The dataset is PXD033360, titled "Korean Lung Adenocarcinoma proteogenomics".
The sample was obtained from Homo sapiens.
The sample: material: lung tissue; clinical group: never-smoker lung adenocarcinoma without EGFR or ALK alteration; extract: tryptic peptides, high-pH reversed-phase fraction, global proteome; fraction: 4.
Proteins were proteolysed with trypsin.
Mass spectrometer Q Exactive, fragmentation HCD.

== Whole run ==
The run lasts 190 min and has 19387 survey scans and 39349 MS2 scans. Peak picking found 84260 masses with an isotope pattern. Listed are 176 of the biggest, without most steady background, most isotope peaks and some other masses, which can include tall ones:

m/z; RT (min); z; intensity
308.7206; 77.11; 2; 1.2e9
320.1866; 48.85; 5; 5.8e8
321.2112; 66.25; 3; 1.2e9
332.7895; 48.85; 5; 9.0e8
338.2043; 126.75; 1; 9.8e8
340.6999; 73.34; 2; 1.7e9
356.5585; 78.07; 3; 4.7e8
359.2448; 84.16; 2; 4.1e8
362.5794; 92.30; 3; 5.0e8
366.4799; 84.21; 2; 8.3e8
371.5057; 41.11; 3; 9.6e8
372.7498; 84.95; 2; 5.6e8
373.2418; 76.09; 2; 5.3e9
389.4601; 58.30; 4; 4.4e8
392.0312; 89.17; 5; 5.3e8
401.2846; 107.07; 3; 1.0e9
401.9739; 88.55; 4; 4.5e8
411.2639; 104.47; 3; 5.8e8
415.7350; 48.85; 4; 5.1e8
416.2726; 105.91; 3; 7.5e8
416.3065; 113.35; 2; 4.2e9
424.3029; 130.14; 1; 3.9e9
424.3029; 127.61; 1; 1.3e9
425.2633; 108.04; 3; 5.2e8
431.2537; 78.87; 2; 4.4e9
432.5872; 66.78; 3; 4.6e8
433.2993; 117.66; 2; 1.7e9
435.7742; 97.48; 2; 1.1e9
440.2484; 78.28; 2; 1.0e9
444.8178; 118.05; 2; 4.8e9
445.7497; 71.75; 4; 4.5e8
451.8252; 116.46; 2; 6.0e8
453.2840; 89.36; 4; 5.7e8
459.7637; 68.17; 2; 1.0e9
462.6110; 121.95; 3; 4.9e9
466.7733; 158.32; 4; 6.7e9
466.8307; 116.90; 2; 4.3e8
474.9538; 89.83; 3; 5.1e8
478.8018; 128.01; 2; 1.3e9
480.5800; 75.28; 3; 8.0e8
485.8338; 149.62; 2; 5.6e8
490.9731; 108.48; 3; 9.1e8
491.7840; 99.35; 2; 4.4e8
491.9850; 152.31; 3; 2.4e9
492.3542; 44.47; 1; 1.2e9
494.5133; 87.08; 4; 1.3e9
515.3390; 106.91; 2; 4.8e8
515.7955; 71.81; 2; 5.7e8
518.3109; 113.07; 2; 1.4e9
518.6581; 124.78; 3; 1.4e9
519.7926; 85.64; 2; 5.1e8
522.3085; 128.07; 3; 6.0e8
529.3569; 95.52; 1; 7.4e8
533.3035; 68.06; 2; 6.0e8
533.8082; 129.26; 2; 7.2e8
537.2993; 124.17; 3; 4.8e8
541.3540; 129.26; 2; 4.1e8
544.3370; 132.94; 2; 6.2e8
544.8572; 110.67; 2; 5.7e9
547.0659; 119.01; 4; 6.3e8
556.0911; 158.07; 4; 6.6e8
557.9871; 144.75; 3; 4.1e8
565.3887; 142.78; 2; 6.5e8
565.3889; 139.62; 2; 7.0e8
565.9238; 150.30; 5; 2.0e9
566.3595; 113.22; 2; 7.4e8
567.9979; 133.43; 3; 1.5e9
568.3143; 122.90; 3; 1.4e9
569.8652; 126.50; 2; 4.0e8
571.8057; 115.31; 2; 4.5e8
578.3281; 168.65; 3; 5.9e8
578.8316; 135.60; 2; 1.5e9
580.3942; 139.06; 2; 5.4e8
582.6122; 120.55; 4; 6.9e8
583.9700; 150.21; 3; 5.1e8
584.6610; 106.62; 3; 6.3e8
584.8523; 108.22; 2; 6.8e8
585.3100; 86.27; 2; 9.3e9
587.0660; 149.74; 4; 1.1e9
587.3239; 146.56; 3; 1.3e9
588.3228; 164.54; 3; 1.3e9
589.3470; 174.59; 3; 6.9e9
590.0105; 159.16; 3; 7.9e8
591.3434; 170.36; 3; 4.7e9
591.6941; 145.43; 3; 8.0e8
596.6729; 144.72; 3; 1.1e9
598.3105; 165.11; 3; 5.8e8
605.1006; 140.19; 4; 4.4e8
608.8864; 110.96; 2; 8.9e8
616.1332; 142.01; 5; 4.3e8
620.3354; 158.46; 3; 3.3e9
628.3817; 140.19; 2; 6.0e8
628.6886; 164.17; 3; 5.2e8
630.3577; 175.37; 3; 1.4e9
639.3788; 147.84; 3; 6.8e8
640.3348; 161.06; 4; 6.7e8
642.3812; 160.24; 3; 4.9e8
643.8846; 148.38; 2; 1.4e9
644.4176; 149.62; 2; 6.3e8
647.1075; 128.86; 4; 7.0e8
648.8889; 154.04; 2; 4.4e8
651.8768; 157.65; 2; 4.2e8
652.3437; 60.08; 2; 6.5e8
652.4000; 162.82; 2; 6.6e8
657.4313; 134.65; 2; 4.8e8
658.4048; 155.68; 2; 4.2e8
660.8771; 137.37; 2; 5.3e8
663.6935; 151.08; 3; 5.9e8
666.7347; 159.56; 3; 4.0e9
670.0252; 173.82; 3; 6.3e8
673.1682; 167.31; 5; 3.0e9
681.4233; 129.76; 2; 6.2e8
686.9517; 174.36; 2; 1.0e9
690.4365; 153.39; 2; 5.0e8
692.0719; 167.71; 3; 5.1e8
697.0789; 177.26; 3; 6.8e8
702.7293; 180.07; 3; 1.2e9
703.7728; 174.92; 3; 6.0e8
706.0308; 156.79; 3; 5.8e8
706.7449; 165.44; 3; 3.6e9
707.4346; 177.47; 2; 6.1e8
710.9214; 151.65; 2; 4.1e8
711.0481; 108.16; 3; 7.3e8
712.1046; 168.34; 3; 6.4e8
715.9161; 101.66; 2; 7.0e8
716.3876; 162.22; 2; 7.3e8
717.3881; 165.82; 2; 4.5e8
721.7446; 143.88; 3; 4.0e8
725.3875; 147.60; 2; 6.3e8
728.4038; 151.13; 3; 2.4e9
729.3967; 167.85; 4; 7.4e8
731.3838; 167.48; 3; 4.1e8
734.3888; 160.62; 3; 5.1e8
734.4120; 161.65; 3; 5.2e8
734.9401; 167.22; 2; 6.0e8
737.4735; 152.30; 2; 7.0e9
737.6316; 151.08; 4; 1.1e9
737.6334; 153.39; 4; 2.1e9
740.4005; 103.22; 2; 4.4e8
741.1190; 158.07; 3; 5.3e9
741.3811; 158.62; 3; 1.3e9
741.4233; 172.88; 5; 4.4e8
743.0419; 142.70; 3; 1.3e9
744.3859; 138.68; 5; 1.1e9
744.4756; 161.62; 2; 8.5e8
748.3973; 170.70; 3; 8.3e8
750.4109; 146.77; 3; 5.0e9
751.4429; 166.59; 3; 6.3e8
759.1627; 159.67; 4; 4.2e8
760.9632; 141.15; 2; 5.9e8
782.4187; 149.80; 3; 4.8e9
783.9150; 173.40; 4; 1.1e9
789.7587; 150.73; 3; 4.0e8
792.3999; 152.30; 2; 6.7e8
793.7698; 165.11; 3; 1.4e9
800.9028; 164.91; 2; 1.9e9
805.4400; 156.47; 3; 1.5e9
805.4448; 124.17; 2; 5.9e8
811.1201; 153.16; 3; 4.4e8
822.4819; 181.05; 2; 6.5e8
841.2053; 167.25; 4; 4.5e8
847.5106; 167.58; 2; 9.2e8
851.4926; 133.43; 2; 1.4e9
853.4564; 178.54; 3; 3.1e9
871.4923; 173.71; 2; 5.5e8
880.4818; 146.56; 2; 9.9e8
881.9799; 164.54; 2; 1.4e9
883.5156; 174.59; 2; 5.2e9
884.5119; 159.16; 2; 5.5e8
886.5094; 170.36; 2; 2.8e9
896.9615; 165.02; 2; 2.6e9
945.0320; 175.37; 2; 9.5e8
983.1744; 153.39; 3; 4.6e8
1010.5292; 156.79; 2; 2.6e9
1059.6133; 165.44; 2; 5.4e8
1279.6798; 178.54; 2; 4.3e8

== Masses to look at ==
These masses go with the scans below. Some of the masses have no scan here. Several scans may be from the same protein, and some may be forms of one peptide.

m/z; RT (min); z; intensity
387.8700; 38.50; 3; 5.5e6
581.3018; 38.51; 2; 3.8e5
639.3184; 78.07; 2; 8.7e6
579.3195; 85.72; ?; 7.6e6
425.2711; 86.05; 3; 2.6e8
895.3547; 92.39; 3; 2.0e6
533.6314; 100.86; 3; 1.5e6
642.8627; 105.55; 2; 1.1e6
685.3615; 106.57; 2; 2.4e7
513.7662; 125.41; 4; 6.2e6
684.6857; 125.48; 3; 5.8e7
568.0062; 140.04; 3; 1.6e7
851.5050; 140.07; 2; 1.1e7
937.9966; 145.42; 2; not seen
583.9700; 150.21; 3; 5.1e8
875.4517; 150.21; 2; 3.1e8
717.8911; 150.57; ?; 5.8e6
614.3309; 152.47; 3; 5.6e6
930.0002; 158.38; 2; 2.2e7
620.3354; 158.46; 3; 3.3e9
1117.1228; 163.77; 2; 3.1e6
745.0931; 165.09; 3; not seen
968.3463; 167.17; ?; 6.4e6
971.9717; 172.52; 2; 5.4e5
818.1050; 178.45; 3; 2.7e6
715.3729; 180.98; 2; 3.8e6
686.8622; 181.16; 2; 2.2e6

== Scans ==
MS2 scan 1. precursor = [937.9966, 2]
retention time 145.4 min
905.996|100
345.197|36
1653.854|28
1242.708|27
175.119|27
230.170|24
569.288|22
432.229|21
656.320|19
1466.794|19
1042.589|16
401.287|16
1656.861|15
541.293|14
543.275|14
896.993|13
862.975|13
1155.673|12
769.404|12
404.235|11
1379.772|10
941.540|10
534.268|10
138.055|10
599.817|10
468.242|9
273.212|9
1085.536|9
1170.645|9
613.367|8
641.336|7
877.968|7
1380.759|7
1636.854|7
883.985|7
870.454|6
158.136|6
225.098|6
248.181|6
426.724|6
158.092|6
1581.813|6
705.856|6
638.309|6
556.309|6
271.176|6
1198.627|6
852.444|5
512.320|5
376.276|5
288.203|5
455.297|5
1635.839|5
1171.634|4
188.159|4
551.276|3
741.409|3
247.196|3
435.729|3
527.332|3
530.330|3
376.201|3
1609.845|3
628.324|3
Call: [TMT6plex]-DSHSLTTNIM[Oxidation]EILR
ID confidence: very high
Runners-up: none found
Interpreted peaks:
158.092,y1-NH3
175.119,y1
230.170,cleaved tag
271.176,y2-NH3
288.203,y2
345.197,b1
401.287,y3
404.235,a2
432.229,b2
512.320,y4-H2O
530.330,y4
534.268,b8-H2O 2+
541.293,a3
543.275,b8 2+
551.276,b3-H2O
569.288,b3
599.817,b9 2+
613.367,y5-CH4SO
628.324,a4
638.309,b4-H2O
656.320,b4
741.409,a5
769.404,b5
852.444,b6-H2O
870.454,b6
905.996,precursor-CH4SO 2+
941.540,y8-CH4SO
1042.589,y9-CH4SO
1085.536,b8
1155.673,y10-CH4SO
1198.627,b9
1242.708,y11-CH4SO
1379.772,y12-CH4SO
1466.794,y13-CH4SO

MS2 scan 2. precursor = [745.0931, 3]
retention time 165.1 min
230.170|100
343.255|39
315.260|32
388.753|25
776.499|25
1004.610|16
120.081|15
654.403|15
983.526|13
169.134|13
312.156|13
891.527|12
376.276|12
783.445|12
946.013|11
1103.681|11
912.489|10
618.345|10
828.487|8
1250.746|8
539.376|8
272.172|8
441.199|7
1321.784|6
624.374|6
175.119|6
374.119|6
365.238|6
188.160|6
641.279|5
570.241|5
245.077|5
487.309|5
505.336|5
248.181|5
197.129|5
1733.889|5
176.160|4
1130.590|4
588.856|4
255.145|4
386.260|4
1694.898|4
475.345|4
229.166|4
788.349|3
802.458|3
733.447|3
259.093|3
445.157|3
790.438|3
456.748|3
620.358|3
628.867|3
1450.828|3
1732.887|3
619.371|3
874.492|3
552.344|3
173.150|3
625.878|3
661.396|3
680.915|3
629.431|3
Call: [TMT6plex]-IPVDEEAFVIDFK[TMT6plex]PR
ID confidence: very high
Runners-up: none found
Interpreted peaks:
120.081,Imm-F
169.134,PV-CO internal
175.119,y1
197.129,PV internal
230.170,cleaved tag
245.077,DE internal
255.145,y2-NH3
259.093,EE internal
272.172,y2
312.156,PVD internal
315.260,a1
343.255,b1
374.119,DEE internal
388.753,y4 2+
441.199,PVDE internal
445.157,DEEA internal
505.336,FK[TMT6plex] internal
539.376,b3
552.344,y7 2+
570.241,PVDEE internal
620.358,DFK[TMT6plex] internal
625.878,y8 2+
629.431,y3
641.279,PVDEEA internal
654.403,b4
661.396,y9 2+
733.447,IDFK[TMT6plex] internal
776.499,y4
783.445,b5
790.438,y11 2+
874.492,y5-NH3
891.527,y5
912.489,b6
946.013,y14 2+
983.526,b7
1004.610,y6
1103.681,y7
1130.590,b8
1250.746,y8
1321.784,y9
1450.828,y10
1694.898,y12

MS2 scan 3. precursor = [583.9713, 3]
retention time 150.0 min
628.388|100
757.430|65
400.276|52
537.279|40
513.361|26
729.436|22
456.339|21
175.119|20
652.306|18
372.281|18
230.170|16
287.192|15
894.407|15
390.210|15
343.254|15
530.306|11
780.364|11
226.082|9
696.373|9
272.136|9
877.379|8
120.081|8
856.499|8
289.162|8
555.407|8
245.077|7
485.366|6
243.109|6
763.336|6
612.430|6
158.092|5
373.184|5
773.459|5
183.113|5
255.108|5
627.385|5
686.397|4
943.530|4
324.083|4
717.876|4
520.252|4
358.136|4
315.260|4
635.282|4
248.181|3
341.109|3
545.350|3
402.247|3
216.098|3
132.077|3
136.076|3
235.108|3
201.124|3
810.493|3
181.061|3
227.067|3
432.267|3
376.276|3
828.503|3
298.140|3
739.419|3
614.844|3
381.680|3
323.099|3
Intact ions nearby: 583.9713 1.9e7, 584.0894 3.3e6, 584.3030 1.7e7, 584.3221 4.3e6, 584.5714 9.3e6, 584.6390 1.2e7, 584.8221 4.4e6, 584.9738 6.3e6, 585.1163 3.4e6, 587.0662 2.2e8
Call: [TMT6plex]-GLIDEVNQDFTNR
ID confidence: very high
Runners-up: none found
Interpreted peaks:
120.081,Imm-F
158.092,y1-NH3
175.119,y1
216.098,TN internal
227.067,DE-H2O internal
230.170,cleaved tag
243.109,NQ internal
245.077,DE internal
272.136,y2-NH3
287.192,b1
289.162,y2
358.136,NQD internal
372.281,a2
373.184,y3-NH3
381.680,y6-H2O 2+
390.210,y3
400.276,b2
485.366,a3
513.361,b3
520.252,y4-NH3
537.279,y4
628.388,b4
635.282,y5-NH3
652.306,y5
729.436,a5
739.419,b5-H2O
757.430,b5
763.336,y6-NH3
780.364,y6
828.503,a6
856.499,b6
877.379,y7-NH3
894.407,y7

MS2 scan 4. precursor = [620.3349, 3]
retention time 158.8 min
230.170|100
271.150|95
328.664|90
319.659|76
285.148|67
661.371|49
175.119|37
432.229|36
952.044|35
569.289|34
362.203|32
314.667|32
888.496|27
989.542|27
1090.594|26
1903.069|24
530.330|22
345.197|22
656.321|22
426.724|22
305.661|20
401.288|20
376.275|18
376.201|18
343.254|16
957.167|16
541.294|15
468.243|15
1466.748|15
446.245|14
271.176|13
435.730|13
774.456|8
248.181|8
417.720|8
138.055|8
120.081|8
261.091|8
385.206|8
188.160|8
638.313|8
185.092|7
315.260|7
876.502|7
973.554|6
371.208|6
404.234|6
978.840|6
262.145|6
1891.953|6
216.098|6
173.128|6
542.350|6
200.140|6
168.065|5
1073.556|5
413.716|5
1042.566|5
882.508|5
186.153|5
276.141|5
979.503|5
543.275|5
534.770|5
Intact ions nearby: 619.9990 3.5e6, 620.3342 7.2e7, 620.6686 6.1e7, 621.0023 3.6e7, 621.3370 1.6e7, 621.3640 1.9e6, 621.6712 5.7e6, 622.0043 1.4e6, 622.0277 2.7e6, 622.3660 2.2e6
Against scan 1, this peptide measures about 16.00 Da lighter. The peaks in common include scan 1's b1, b2, b3, b4, b8 2+, y1, y3 and y4.
Call: [TMT6plex]-DSHSLTTNIMEILR
ID confidence: very high
Runners-up: none found
Interpreted peaks:
175.119,y1
216.098,TN internal
230.170,cleaved tag
261.091,ME internal
271.176,y2-NH3
276.141,b3-H2O 2+
285.148,b3 2+
319.659,b4-H2O 2+
328.664,b4 2+
345.197,b1
376.201,b5-H2O 2+
385.206,b5 2+
401.288,y3
404.234,a2
426.724,b6-H2O 2+
432.229,b2
435.730,b6 2+
530.330,y4
541.294,a3
543.275,b8 2+
569.289,b3
638.313,b4-H2O
656.321,b4
661.371,y5
774.456,y6
888.496,y7
989.542,y8
1090.594,y9

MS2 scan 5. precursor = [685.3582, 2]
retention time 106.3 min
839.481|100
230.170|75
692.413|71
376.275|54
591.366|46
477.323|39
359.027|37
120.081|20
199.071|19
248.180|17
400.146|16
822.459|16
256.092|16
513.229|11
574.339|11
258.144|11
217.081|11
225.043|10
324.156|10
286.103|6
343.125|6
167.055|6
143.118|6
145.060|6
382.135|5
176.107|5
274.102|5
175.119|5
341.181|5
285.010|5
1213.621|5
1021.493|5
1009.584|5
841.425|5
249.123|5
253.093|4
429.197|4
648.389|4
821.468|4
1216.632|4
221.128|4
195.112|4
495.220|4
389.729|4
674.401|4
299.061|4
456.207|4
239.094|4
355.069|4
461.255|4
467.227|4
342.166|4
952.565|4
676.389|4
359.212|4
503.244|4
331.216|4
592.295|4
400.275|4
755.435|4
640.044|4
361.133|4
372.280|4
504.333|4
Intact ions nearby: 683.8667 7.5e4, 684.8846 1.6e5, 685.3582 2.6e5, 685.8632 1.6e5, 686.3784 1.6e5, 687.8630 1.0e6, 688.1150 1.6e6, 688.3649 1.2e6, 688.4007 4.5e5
Call: GSESGIFTNTK[TMT6plex]
ID confidence: very high
Runners-up: none found
Interpreted peaks:
120.081,Imm-F
145.060,b2
199.071,SE-H2O internal
217.081,SE internal
221.128,FT-CO internal
230.170,cleaved tag
249.123,FT internal
256.092,b3-H2O
258.144,SGI internal
274.102,b3
343.125,b4-H2O
361.133,b4
376.275,y1
400.146,b5-H2O
477.323,y2
513.229,b6-H2O
574.339,y3-NH3
591.366,y3
674.401,y4-H2O
692.413,y4
821.468,y5-H2O
822.459,y5-NH3
839.481,y5
952.565,y6
1009.584,y7

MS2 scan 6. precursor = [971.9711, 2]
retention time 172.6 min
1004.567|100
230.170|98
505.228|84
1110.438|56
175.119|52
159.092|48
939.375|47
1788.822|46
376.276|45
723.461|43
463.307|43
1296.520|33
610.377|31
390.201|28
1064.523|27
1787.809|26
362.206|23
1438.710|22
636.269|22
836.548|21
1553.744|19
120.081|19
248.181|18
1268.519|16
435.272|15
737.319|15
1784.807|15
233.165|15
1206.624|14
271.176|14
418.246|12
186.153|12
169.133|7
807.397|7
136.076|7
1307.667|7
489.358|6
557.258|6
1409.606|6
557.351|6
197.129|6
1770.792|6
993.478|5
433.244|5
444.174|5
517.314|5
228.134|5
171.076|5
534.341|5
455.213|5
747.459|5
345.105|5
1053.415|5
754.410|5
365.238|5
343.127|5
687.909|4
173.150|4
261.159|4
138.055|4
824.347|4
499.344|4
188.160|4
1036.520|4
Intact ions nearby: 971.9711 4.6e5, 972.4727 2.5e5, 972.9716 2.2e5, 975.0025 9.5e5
Call: [TMT6plex]-C[Carbamidomethyl]DMTSDGGGWIVFLR
ID confidence: very high
Runners-up: none found
Interpreted peaks:
120.081,Imm-F
159.092,Imm-W
175.119,y1
230.170,cleaved tag
233.165,FL-CO internal
261.159,FL internal
271.176,y2-NH3
362.206,a1
390.201,b1
418.246,y3-NH3
435.272,y3
505.228,b2
517.314,y4-NH3
534.341,y4
636.269,b3
737.319,b4
824.347,b5
939.375,b6
1004.567,y9
1053.415,b8
1110.438,b9
1206.624,y11
1268.519,a10
1296.520,b10
1307.667,y12
1409.606,b11
1438.710,y13
1553.744,y14

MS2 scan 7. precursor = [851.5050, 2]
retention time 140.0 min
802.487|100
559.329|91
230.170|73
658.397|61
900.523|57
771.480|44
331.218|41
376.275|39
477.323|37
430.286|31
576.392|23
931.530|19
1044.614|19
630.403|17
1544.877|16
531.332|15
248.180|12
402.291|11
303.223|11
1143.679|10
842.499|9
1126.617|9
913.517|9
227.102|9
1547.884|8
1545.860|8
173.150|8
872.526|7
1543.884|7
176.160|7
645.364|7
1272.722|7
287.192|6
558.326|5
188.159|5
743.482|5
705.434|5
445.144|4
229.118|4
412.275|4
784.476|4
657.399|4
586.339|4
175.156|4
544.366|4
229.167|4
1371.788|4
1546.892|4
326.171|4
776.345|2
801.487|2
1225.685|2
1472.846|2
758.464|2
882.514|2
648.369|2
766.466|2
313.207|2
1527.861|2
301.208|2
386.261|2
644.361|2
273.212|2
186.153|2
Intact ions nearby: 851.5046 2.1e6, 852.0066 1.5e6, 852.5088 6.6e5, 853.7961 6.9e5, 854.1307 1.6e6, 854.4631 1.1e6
Call: [TMT6plex]-TVEVLEPEVTK[TMT6plex]
ID confidence: very high
Runners-up: none found
Interpreted peaks:
227.102,EP internal
229.118,VE internal
230.170,cleaved tag
303.223,a1
326.171,PEV internal
331.218,b1
376.275,y1
402.291,a2
412.275,b2-H2O
430.286,b2
477.323,y2
531.332,a3
559.329,b3
576.392,y3
630.403,a4
658.397,b4
705.434,y4
743.482,a5
771.480,b5
784.476,y5-H2O
802.487,y5
842.499,precursor-H2O 2+
872.526,a6
882.514,b6-H2O
900.523,b6
913.517,y6-H2O
931.530,y6
1044.614,y7
1126.617,b8
1143.679,y8
1225.685,b9
1272.722,y9
1371.788,y10

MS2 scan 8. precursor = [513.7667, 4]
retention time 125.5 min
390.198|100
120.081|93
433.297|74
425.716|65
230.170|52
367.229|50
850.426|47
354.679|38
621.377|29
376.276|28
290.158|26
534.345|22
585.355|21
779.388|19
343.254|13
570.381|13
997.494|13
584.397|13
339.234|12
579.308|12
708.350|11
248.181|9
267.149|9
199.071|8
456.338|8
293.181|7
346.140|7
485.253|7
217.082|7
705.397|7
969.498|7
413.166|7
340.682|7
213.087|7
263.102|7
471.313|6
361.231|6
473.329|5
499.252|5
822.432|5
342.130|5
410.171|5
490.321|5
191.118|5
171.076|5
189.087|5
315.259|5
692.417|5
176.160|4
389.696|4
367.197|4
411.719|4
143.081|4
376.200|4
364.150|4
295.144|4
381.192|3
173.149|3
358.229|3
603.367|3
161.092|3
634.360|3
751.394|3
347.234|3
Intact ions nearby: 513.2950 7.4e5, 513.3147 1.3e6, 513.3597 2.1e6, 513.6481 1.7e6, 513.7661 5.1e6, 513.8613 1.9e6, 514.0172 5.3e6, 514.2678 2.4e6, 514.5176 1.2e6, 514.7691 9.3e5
Call: [TMT6plex]-HPDEAAFFDTASTGK[TMT6plex]
ID confidence: very high
Runners-up: none found
Interpreted peaks:
120.081,Imm-F
143.081,AA internal
161.092,ST-CO internal
171.076,ST-H2O internal
189.087,ST internal
199.071,DT-H2O internal
213.087,PD internal
217.082,DT internal
230.170,cleaved tag
263.102,FD internal
267.149,FF-CO internal
290.158,b3 2+
295.144,FF internal
339.234,a1
342.130,PDE internal
346.140,FDT-H2O internal
354.679,b4 2+
364.150,FDT internal
367.229,b1
376.276,y1
381.192,b5-H2O 2+
390.198,b5 2+
410.171,FFD internal
413.166,PDEA internal
425.716,b6 2+
433.297,y2
499.252,b7 2+
534.345,y3
579.308,b3
603.367,y4-H2O
621.377,y4
692.417,y5
708.350,b4
751.394,a5
779.388,b5
822.432,a6
850.426,b6
969.498,a7
997.494,b7

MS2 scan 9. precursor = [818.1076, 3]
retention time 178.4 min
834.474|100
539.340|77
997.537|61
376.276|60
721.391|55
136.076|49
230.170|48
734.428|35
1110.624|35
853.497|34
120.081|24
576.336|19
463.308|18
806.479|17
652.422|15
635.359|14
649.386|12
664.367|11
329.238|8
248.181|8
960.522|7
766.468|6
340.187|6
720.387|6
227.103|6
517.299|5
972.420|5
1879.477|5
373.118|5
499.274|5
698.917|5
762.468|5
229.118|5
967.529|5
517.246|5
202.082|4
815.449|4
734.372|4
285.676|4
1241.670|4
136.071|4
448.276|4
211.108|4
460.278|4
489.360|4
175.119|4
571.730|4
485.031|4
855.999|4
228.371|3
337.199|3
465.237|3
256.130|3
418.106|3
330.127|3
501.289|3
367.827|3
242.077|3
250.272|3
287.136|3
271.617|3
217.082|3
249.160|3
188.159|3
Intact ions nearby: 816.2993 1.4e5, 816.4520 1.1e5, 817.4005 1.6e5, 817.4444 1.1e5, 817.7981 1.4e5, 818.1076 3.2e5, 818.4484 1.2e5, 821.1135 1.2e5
Call: [TMT6plex]-VMGFGLYLMDGSVSNIYK[TMT6plex]
ID confidence: very high
Runners-up: none found
Interpreted peaks:
120.081,Imm-F
136.076,Imm-Y
202.082,SN internal
230.170,cleaved tag
329.238,b1
376.276,y1
460.278,b2
517.299,b3
539.340,y2
652.422,y3
664.367,b4
721.391,b5
766.468,y4
806.479,a6
834.474,b6
853.497,y5
997.537,b7
1110.624,b8
1241.670,b9

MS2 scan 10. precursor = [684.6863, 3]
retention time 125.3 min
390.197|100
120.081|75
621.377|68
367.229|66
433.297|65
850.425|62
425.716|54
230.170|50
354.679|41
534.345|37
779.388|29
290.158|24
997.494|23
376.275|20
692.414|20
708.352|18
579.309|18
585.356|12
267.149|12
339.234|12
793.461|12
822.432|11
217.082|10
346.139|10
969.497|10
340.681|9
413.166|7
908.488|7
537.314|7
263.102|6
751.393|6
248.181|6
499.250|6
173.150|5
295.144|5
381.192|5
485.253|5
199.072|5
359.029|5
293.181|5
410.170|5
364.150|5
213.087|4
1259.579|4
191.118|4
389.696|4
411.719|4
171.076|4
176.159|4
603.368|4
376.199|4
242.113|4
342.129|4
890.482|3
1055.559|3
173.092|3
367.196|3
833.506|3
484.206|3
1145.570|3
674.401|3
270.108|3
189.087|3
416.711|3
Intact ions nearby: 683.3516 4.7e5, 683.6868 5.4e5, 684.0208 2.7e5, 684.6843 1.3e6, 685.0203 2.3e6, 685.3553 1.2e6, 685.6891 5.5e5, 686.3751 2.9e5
Same neutral mass as scan 8, at another charge and at about the same time. The peaks in common include that scan's b6 2+, b7, b7 2+, y1, y2, y3, y4 and y5.
Call: [TMT6plex]-HPDEAAFFDTASTGK[TMT6plex]
ID confidence: very high
Runners-up: none found
Interpreted peaks:
120.081,Imm-F
171.076,ST-H2O internal
173.092,TA internal
189.087,ST internal
199.072,DT-H2O internal
213.087,PD internal
217.082,DT internal
230.170,cleaved tag
263.102,FD internal
267.149,FF-CO internal
290.158,b3 2+
295.144,FF internal
339.234,a1
342.129,PDE internal
346.139,FDT-H2O internal
354.679,b4 2+
364.150,FDT internal
367.229,b1
376.275,y1
381.192,b5-H2O 2+
390.197,b5 2+
410.170,FFD internal
413.166,PDEA internal
416.711,b6-H2O 2+
425.716,b6 2+
433.297,y2
484.206,PDEAA internal
499.250,b7 2+
534.345,y3
579.309,b3
603.368,y4-H2O
621.377,y4
674.401,y5-H2O
692.414,y5
708.352,b4
751.393,a5
779.388,b5
793.461,y6
822.432,a6
850.425,b6
890.482,y7-H2O
908.488,y7
969.497,a7
997.494,b7
1055.559,y8
1259.579,b9

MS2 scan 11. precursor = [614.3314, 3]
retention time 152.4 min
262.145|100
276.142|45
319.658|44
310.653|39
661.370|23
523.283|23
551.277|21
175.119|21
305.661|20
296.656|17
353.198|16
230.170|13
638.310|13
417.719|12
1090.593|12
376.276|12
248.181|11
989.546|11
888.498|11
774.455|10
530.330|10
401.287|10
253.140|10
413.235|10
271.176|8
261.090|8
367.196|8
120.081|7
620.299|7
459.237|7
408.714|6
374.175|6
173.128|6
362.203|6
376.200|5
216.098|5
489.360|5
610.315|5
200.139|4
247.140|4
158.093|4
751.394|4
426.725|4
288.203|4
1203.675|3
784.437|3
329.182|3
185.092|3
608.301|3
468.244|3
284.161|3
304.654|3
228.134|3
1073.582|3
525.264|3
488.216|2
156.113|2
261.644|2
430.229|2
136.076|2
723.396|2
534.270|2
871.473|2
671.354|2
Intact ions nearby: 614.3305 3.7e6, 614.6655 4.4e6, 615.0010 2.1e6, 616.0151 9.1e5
Relative to scan 4, the neutral mass is about 18.01 Da lighter. The peaks in common include that scan's y1, y3, y4, y5, y6, y7, y8 and y9. Moved by the same mass, divided by the ion's charge: that scan's b3 to 551.277, b3 2+ to 276.142, b4 to 638.310, b4 2+ to 319.658, b5 2+ to 376.200.
Call: [TMT6plex]-D[Dehydrated]SHSLTTNIMEILR
ID confidence: low
Runners-up: [TMT6plex]-DS[Dehydrated]HSLTTNIMEILR, very low
These differ only in where the modification sits.
Interpreted peaks (top candidate):
158.093,y1-NH3
175.119,y1
200.139,NI-CO internal
216.098,TN internal
228.134,NI internal
230.170,cleaved tag
261.090,ME internal
271.176,y2-NH3
276.142,b3 2+
288.203,y2
310.653,b4-H2O 2+
319.658,b4 2+
329.182,TNI internal
367.196,b5-H2O 2+
374.175,IME internal
376.200,b5 2+
401.287,y3
417.719,b6-H2O 2+
426.725,b6 2+
430.229,LTTN internal
468.244,b7-H2O 2+
488.216,NIME internal
523.283,a3
525.264,b8-H2O 2+
530.330,y4
534.270,b8 2+
551.277,b3
610.315,a4
620.299,b4-H2O
638.310,b4
661.370,y5
723.396,a5
751.394,b5
774.455,y6
871.473,y7-NH3
888.498,y7
989.546,y8
1090.593,y9
1203.675,y10

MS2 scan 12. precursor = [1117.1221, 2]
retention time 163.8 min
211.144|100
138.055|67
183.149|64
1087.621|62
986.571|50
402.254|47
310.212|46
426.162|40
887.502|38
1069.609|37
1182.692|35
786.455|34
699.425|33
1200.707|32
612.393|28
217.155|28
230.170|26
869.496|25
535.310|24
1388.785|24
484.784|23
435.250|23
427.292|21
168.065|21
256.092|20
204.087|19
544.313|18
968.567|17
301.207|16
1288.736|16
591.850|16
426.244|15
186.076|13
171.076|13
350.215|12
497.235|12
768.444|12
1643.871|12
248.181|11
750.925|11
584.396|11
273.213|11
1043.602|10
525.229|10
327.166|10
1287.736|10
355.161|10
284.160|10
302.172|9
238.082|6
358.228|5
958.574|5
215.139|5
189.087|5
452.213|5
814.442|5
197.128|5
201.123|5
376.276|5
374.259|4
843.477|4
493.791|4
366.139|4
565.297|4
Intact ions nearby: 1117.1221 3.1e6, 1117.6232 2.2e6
Call: [TMT6plex]-ATPLSSTVTLSM[Oxidation]SADVPLVV
ID confidence: high
Runners-up: none found
Interpreted peaks:
171.076,ST-H2O internal
183.149,PL-CO internal
189.087,ST internal
197.128,VP internal
201.123,LS internal
211.144,PL internal
215.139,TL internal
217.155,y2
230.170,cleaved tag
273.213,a1
284.160,TVT-H2O internal
301.207,b1
302.172,TVT internal
310.212,VPL internal
374.259,a2
402.254,b2
427.292,y4
584.396,a4
612.393,b4
699.425,b5
768.444,b6-H2O
786.455,b6
869.496,b7-H2O
887.502,b7
958.574,a8
968.567,b8-H2O
986.571,b8
1069.609,b9-H2O
1087.621,b9
1182.692,b10-H2O
1200.707,b10
1287.736,b11
1643.871,b15-CH4SO

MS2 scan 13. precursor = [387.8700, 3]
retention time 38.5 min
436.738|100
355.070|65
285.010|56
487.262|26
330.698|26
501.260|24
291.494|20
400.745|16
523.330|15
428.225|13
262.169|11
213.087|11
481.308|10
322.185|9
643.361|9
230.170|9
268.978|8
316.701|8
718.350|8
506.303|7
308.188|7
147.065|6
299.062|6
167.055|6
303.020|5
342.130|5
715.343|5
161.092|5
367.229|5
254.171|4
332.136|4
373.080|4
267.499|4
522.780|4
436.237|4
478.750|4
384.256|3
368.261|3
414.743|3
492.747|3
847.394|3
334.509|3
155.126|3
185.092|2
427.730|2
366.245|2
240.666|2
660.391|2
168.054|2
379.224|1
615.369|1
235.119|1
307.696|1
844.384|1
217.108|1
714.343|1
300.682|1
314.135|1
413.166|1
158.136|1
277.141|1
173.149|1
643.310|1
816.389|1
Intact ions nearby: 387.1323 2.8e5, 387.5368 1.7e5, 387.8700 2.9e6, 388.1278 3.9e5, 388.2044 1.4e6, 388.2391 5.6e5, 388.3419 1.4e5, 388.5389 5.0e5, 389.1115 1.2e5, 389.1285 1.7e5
Call: [TMT6plex]-HRHPDEAA
ID confidence: very high
Runners-up: none found
Interpreted peaks:
161.092,y2
230.170,cleaved tag
262.169,b2 2+
322.185,b3-NH3 2+
330.698,b3 2+
342.130,PDE internal
367.229,b1
379.224,b4 2+
413.166,PDEA internal
427.730,b5-H2O 2+
428.225,b5-NH3 2+
436.738,b5 2+
492.747,b6-NH3 2+
501.260,b6 2+
506.303,b2-NH3
523.330,b2
643.361,b3-NH3
660.391,b3

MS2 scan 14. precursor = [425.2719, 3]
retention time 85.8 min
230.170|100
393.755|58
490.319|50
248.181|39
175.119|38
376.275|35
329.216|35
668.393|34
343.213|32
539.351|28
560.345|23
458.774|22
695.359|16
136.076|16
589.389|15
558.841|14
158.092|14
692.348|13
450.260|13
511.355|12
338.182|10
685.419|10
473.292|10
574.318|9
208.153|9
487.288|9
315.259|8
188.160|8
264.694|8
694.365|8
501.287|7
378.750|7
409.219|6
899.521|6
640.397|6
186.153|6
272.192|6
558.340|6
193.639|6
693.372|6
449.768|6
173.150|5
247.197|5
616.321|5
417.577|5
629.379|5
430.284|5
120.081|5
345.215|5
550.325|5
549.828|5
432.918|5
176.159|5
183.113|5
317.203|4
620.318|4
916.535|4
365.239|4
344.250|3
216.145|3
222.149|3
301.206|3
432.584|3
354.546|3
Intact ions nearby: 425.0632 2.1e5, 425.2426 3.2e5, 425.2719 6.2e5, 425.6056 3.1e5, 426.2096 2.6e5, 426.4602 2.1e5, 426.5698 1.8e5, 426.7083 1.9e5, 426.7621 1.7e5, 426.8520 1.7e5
Call: [TMT6plex]-RGLEVNK[TMT6plex]
ID confidence: very high
Runners-up: none found
Interpreted peaks:
193.639,b1 2+
222.149,b2 2+
230.170,cleaved tag
343.213,b4 2+
376.275,y1
449.768,b6 2+
473.292,y2-NH3
490.319,y2
539.351,b3-NH3
589.389,y3
668.393,b4-NH3
685.419,b4

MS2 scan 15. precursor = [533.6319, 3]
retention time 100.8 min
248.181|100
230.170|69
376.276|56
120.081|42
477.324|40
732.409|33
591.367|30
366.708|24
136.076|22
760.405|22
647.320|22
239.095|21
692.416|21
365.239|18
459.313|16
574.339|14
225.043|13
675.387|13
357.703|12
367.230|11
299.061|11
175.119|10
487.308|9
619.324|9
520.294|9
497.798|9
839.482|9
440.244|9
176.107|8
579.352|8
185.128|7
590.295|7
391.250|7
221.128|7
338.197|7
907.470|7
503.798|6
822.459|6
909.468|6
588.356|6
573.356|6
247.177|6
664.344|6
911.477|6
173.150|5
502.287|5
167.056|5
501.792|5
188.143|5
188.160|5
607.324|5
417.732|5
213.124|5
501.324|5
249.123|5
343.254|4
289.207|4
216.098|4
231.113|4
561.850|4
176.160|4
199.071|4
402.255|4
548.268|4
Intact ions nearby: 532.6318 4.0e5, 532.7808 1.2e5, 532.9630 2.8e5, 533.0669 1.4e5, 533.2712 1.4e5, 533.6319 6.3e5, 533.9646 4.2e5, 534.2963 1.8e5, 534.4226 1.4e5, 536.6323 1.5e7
Against scan 5, the neutral mass is about 229.17 Da heavier. Recurring here: scan 5's y1, y2, y3, y4 and y5. Shifted by that mass: scan 5's b4 to 590.295.
Call: [TMT6plex]-GSESGIFTNTK[TMT6plex]
ID confidence: very high
Runners-up: none found
Interpreted peaks:
120.081,Imm-F
230.170,cleaved tag
338.197,y4-NH3 2+
376.276,y1
459.313,y2-H2O
477.324,y2
573.356,y3-H2O
574.339,y3-NH3
590.295,b4
591.367,y3
619.324,a5
647.320,b5
675.387,y4-NH3
692.416,y4
732.409,a6
760.405,b6
822.459,y5-NH3
839.482,y5
907.470,b7

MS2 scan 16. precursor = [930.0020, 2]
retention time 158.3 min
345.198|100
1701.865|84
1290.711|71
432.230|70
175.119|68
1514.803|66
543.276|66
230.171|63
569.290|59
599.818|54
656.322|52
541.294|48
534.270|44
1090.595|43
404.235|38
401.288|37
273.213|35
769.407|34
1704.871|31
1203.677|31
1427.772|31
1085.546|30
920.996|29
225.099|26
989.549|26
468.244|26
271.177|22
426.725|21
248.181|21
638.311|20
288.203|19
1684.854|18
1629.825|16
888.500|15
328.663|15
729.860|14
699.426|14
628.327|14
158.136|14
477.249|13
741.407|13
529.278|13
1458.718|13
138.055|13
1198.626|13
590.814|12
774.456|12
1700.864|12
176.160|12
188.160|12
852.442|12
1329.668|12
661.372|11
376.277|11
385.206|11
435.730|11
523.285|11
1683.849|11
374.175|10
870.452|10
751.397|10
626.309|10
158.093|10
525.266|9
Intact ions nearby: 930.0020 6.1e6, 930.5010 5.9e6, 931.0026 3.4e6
Same neutral mass as scan 4, at another charge. The peaks in common include that scan's b8 2+, y1, y3, y5, y6, y7, y8 and y9.
Call: [TMT6plex]-DSHSLTTNIMEILR
ID confidence: very high
Runners-up: none found
Interpreted peaks:
158.093,y1-NH3
175.119,y1
225.099,SH internal
230.171,cleaved tag
271.177,y2-NH3
288.203,y2
345.198,b1
374.175,IME internal
401.288,y3
404.235,a2
432.230,b2
477.249,b7-H2O 2+
534.270,b8-H2O 2+
541.294,a3
543.276,b8 2+
569.290,b3
590.814,b9-H2O 2+
599.818,b9 2+
628.327,a4
638.311,b4-H2O
656.322,b4
661.372,y5
729.860,b11 2+
741.407,a5
751.397,b5-H2O
769.407,b5
774.456,y6
852.442,b6-H2O
870.452,b6
888.500,y7
920.996,precursor-H2O 2+
989.549,y8
1085.546,b8
1090.595,y9
1198.626,b9
1203.677,y10
1290.711,y11
1329.668,b10
1427.772,y12
1458.718,b11
1514.803,y13

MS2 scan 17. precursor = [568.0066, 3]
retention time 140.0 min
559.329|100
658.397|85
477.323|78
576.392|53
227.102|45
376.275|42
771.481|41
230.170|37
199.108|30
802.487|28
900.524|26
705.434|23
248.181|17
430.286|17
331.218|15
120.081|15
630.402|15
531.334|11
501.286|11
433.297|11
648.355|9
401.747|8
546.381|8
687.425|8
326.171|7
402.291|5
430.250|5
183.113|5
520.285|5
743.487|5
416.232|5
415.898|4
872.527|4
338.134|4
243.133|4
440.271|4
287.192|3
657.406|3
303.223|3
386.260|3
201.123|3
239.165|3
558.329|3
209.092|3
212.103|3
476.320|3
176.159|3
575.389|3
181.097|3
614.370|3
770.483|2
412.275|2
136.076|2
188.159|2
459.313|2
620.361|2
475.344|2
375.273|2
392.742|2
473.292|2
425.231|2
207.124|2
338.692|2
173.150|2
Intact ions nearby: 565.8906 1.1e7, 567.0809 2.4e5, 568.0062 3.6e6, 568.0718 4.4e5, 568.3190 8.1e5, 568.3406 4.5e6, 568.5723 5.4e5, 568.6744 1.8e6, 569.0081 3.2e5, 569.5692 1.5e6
The same neutral mass as scan 7, at another charge and at about the same time. The peaks in common include that scan's b4, b5, b6, y1, y2, y3, y4 and y5.
Call: [TMT6plex]-TVEVLEPEVTK[TMT6plex]
ID confidence: very high
Runners-up: none found
Interpreted peaks:
183.113,VT-H2O internal
199.108,EP-CO internal
201.123,VT internal
209.092,EP-H2O internal
227.102,EP internal
230.170,cleaved tag
239.165,y2 2+
243.133,LE internal
303.223,a1
326.171,PEV internal
331.218,b1
376.275,y1
392.742,y5-H2O 2+
401.747,y5 2+
402.291,a2
412.275,b2-H2O
430.286,b2
459.313,y2-H2O
477.323,y2
531.334,a3
559.329,b3
576.392,y3
630.402,a4
658.397,b4
687.425,y4-H2O
705.434,y4
743.487,a5
771.481,b5
802.487,y5
872.527,a6
900.524,b6

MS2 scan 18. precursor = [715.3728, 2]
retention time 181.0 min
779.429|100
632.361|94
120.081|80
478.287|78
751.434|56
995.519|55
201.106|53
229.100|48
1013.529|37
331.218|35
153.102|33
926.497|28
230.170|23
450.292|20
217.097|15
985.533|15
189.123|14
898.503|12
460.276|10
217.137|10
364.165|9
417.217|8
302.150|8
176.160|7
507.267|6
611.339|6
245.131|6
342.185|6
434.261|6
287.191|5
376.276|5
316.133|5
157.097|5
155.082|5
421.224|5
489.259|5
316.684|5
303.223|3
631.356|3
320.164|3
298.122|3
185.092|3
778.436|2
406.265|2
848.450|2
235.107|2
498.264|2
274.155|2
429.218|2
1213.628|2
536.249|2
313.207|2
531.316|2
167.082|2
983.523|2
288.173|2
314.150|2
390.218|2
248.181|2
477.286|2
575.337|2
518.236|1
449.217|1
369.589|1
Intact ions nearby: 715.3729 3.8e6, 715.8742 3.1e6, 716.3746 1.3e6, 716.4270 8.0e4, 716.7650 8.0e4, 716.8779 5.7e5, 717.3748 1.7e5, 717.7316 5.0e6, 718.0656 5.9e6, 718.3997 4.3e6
Call: [TMT6plex]-TFPGFFSPMLG
ID confidence: very high
Runners-up: none found
Interpreted peaks:
120.081,Imm-F
155.082,PG internal
157.097,SP-CO internal
167.082,SP-H2O internal
185.092,SP internal
189.123,y2
201.106,PM-CO internal
217.097,FS-H2O internal
217.137,ML-CO internal
229.100,PM internal
230.170,cleaved tag
235.107,FS internal
245.131,ML internal
298.122,SPM-H2O internal
302.150,FPG internal
303.223,a1
316.133,SPM internal
320.164,y3
331.218,b1
342.185,PML internal
417.217,y4
429.218,SPML internal
449.217,FPGF internal
450.292,a2
460.276,b2-H2O
478.287,b2
536.249,PGFFS internal
575.337,b3
632.361,b4
751.434,a5
779.429,b5
898.503,a6
926.497,b6
985.533,a7
995.519,b7-H2O
1013.529,b7

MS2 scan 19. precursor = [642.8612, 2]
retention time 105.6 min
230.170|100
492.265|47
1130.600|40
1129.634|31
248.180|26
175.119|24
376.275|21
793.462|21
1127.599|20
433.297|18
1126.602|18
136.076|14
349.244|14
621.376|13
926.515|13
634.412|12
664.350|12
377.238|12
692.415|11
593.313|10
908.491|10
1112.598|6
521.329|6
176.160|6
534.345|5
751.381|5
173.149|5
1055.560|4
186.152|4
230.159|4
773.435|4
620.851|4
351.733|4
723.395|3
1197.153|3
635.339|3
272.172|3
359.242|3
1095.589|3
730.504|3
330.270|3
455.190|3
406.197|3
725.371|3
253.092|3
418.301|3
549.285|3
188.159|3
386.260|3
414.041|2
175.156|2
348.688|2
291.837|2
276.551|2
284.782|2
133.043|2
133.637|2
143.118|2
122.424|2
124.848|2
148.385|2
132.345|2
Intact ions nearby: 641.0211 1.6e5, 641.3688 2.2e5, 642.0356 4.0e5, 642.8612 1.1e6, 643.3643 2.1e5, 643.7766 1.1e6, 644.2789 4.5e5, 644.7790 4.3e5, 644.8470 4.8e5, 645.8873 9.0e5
Compared with scan 10, this peptide measures about 767.33 Da lighter. The peaks in common include that scan's y1, y2, y3, y4, y5, y6 and y7.
Call: [TMT6plex]-FDTASTGK[TMT6plex]
ID confidence: very high
Runners-up: none found
Interpreted peaks:
230.170,cleaved tag
349.244,a1
376.275,y1
377.238,b1
433.297,y2
492.265,b2
534.345,y3
593.313,b3
621.376,y4
664.350,b4
692.415,y5
751.381,b5
793.462,y6
908.491,y7

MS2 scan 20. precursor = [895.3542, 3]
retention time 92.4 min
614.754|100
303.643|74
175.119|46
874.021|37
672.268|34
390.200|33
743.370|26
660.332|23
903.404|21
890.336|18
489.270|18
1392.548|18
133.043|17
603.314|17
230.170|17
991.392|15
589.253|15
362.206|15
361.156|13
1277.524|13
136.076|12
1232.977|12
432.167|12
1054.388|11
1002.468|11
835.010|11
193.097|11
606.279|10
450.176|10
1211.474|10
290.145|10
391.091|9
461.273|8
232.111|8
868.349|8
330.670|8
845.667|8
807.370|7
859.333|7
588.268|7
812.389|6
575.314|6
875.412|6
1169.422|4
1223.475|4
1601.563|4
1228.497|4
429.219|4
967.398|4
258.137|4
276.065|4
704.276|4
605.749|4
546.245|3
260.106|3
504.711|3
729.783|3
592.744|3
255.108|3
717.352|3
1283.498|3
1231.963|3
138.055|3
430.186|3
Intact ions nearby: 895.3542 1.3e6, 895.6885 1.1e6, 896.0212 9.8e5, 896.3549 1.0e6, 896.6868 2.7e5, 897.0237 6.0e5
Call: [TMT6plex]-C[Carbamidomethyl]VNGM[Oxidation]C[Carbamidomethyl]VC[Carbamidomethyl]DDGYTGEDC[Carbamidomethyl]RDR
ID confidence: very high
Runners-up: none found
Interpreted peaks:
133.043,Imm-C(cam)
136.076,Imm-Y
175.119,y1
230.170,cleaved tag
232.111,C[Carbamidomethyl]V-CO internal
260.106,C[Carbamidomethyl]V internal
276.065,C[Carbamidomethyl]D internal
290.145,y2
303.643,y4 2+
361.156,y5 2+
362.206,a1
390.200,b1
391.091,C[Carbamidomethyl]DD internal
429.219,y3-NH3
432.167,DC[Carbamidomethyl]R internal
461.273,a2
489.270,b2
504.711,y8 2+
575.314,a3
588.268,y4-H2O
589.253,y4-NH3
603.314,b3
605.749,y10-H2O 2+
606.279,y4
614.754,y10 2+
660.332,b4
672.268,y11 2+
704.276,y5-NH3
729.783,y12 2+
743.370,b5-CH4SO
807.370,b5
859.333,y14 2+
874.021,precursor-CH4SO 3+
890.336,y7-NH3
903.404,b6-CH4SO
967.398,b6
991.392,y8-NH3
1002.468,b7-CH4SO
1211.474,y10-NH3
1228.497,y10
1277.524,b9-CH4SO
1392.548,b10-CH4SO
1601.563,y13-NH3

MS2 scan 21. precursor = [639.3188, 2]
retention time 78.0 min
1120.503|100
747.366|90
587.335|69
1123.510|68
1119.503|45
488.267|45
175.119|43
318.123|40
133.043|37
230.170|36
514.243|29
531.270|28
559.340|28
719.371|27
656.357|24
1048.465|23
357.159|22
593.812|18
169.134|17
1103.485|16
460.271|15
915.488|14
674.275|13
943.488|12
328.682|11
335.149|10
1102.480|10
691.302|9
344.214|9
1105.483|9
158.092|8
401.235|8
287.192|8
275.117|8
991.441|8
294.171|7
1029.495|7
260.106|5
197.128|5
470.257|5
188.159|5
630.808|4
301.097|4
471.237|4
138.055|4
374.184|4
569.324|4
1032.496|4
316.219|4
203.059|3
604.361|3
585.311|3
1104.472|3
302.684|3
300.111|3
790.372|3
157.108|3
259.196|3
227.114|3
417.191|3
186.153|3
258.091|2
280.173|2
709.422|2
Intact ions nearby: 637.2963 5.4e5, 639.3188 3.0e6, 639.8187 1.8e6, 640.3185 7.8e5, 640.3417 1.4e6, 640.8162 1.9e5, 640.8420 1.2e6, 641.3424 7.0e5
Call: [TMT6plex]-GGGSVC[Carbamidomethyl]PVC[Carbamidomethyl]R
ID confidence: very high
Runners-up: none found
Interpreted peaks:
133.043,Imm-C(cam)
157.108,y1-H2O
158.092,y1-NH3
169.134,PV-CO internal
175.119,y1
197.128,PV internal
230.170,cleaved tag
258.091,C[Carbamidomethyl]P internal
259.196,a1
260.106,VC[Carbamidomethyl] internal
287.192,b1
316.219,a2
318.123,y2-NH3
335.149,y2
344.214,b2
357.159,VC[Carbamidomethyl]P internal
401.235,b3
417.191,y3-NH3
460.271,a4
470.257,b4-H2O
488.267,b4
514.243,y4-NH3
531.270,y4
559.340,a5
569.324,b5-H2O
587.335,b5
630.808,precursor-NH3 2+
674.275,y5-NH3
691.302,y5
719.371,a6
747.366,b6
790.372,y6
915.488,a8
943.488,b8
991.441,y9

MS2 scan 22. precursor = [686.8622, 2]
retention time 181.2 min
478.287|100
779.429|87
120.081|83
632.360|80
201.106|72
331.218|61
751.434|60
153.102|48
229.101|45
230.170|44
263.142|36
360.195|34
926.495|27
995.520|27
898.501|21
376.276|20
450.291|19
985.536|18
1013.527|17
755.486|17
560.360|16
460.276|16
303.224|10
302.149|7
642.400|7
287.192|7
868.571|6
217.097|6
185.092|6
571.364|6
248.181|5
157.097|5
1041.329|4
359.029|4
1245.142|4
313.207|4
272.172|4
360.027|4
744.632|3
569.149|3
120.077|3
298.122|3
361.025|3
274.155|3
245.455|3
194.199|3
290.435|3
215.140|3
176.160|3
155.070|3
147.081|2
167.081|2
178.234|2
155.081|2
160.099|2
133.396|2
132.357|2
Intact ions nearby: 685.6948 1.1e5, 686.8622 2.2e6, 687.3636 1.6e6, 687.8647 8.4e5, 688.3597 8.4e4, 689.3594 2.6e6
Relative to scan 18, this peptide measures about 57.02 Da lighter. The peaks in common include scan 18's b1, b2, b4, b5, b6 and b7. Shifted by that mass: that scan's y3 to 263.142 (y2 here), y4 to 360.195 (y3 here).
Call: [TMT6plex]-TFPGFFSPML
ID confidence: very high
Runners-up: none found
Interpreted peaks:
120.081,Imm-F
155.081,PG internal
157.097,SP-CO internal
167.081,SP-H2O internal
185.092,SP internal
201.106,PM-CO internal
229.101,PM internal
230.170,cleaved tag
263.142,y2
302.149,FPG internal
303.224,a1
331.218,b1
360.195,y3
450.291,a2
460.276,b2-H2O
478.287,b2
632.360,b4
751.434,a5
779.429,b5
898.501,a6
926.495,b6
985.536,a7
995.520,b7-H2O
1013.527,b7

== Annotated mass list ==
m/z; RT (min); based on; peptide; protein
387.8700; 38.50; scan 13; [TMT6plex]-HRHPDEAA; FGA
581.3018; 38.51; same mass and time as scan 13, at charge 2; [TMT6plex]-HRHPDEAA; FGA
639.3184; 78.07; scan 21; [TMT6plex]-GGGSVC[Carbamidomethyl]PVC[Carbamidomethyl]R; TRIM21
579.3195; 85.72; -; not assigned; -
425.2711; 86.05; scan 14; [TMT6plex]-RGLEVNK[TMT6plex]; CORO1A
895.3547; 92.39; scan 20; [TMT6plex]-C[Carbamidomethyl]VNGM[Oxidation]C[Carbamidomethyl]VC[Carbamidomethyl]DDGYTGEDC[Carbamidomethyl]RDR; TNC
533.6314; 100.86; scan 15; [TMT6plex]-GSESGIFTNTK[TMT6plex]; FGA
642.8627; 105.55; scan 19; [TMT6plex]-FDTASTGK[TMT6plex]; FGA
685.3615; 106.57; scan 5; GSESGIFTNTK[TMT6plex]; FGA
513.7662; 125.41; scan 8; [TMT6plex]-HPDEAAFFDTASTGK[TMT6plex]; FGA
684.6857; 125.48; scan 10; [TMT6plex]-HPDEAAFFDTASTGK[TMT6plex]; FGA
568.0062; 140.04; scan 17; [TMT6plex]-TVEVLEPEVTK[TMT6plex]; CYFIP1 (or a close relative)
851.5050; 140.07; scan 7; [TMT6plex]-TVEVLEPEVTK[TMT6plex]; CYFIP1 (or a close relative)
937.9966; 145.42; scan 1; [TMT6plex]-DSHSLTTNIM[Oxidation]EILR; FGA
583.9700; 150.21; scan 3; [TMT6plex]-GLIDEVNQDFTNR; FGA
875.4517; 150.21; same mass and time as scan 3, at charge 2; [TMT6plex]-GLIDEVNQDFTNR; FGA
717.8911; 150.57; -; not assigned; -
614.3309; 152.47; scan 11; [TMT6plex]-D[Dehydrated]SHSLTTNIMEILR (site uncertain); FGA
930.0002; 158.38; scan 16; [TMT6plex]-DSHSLTTNIMEILR; FGA
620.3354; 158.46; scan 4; [TMT6plex]-DSHSLTTNIMEILR; FGA
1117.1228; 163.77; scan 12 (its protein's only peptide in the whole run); [TMT6plex]-ATPLSSTVTLSM[Oxidation]SADVPLVV; PCNA (rests on one peptide)
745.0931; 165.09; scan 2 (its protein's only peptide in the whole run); [TMT6plex]-IPVDEEAFVIDFK[TMT6plex]PR; PAM (rests on one peptide)
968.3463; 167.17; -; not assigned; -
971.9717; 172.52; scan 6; [TMT6plex]-C[Carbamidomethyl]DMTSDGGGWIVFLR; TNC
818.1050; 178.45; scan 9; [TMT6plex]-VMGFGLYLMDGSVSNIYK[TMT6plex]; CYFIP1
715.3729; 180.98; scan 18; [TMT6plex]-TFPGFFSPMLG; FGA
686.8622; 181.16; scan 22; [TMT6plex]-TFPGFFSPML; FGA

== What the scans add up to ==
- Scans 1, 3, 4, 5, 8, 10, 11, 13, 15, 16, 18, 19 and 22: 8 peptides of Fibrinogen alpha chain (FGA, P02671). These scans cover residues 72-84, 101-114, 511-538 and 548-558 of its 866 residues.
- Scans 6 and 20: 2 peptides of Tenascin (TNC, P24821). These scans cover residues 480-499 and 2014-2028 of its 2201 residues.
- Scans 7, 9 and 17: 2 peptides of Cytoplasmic FMR1-interacting protein 1 (CYFIP1, Q7L576). These scans cover residues 111-121 and 266-283 of its 1253 residues. 1 of the peptides could also come from a close relative.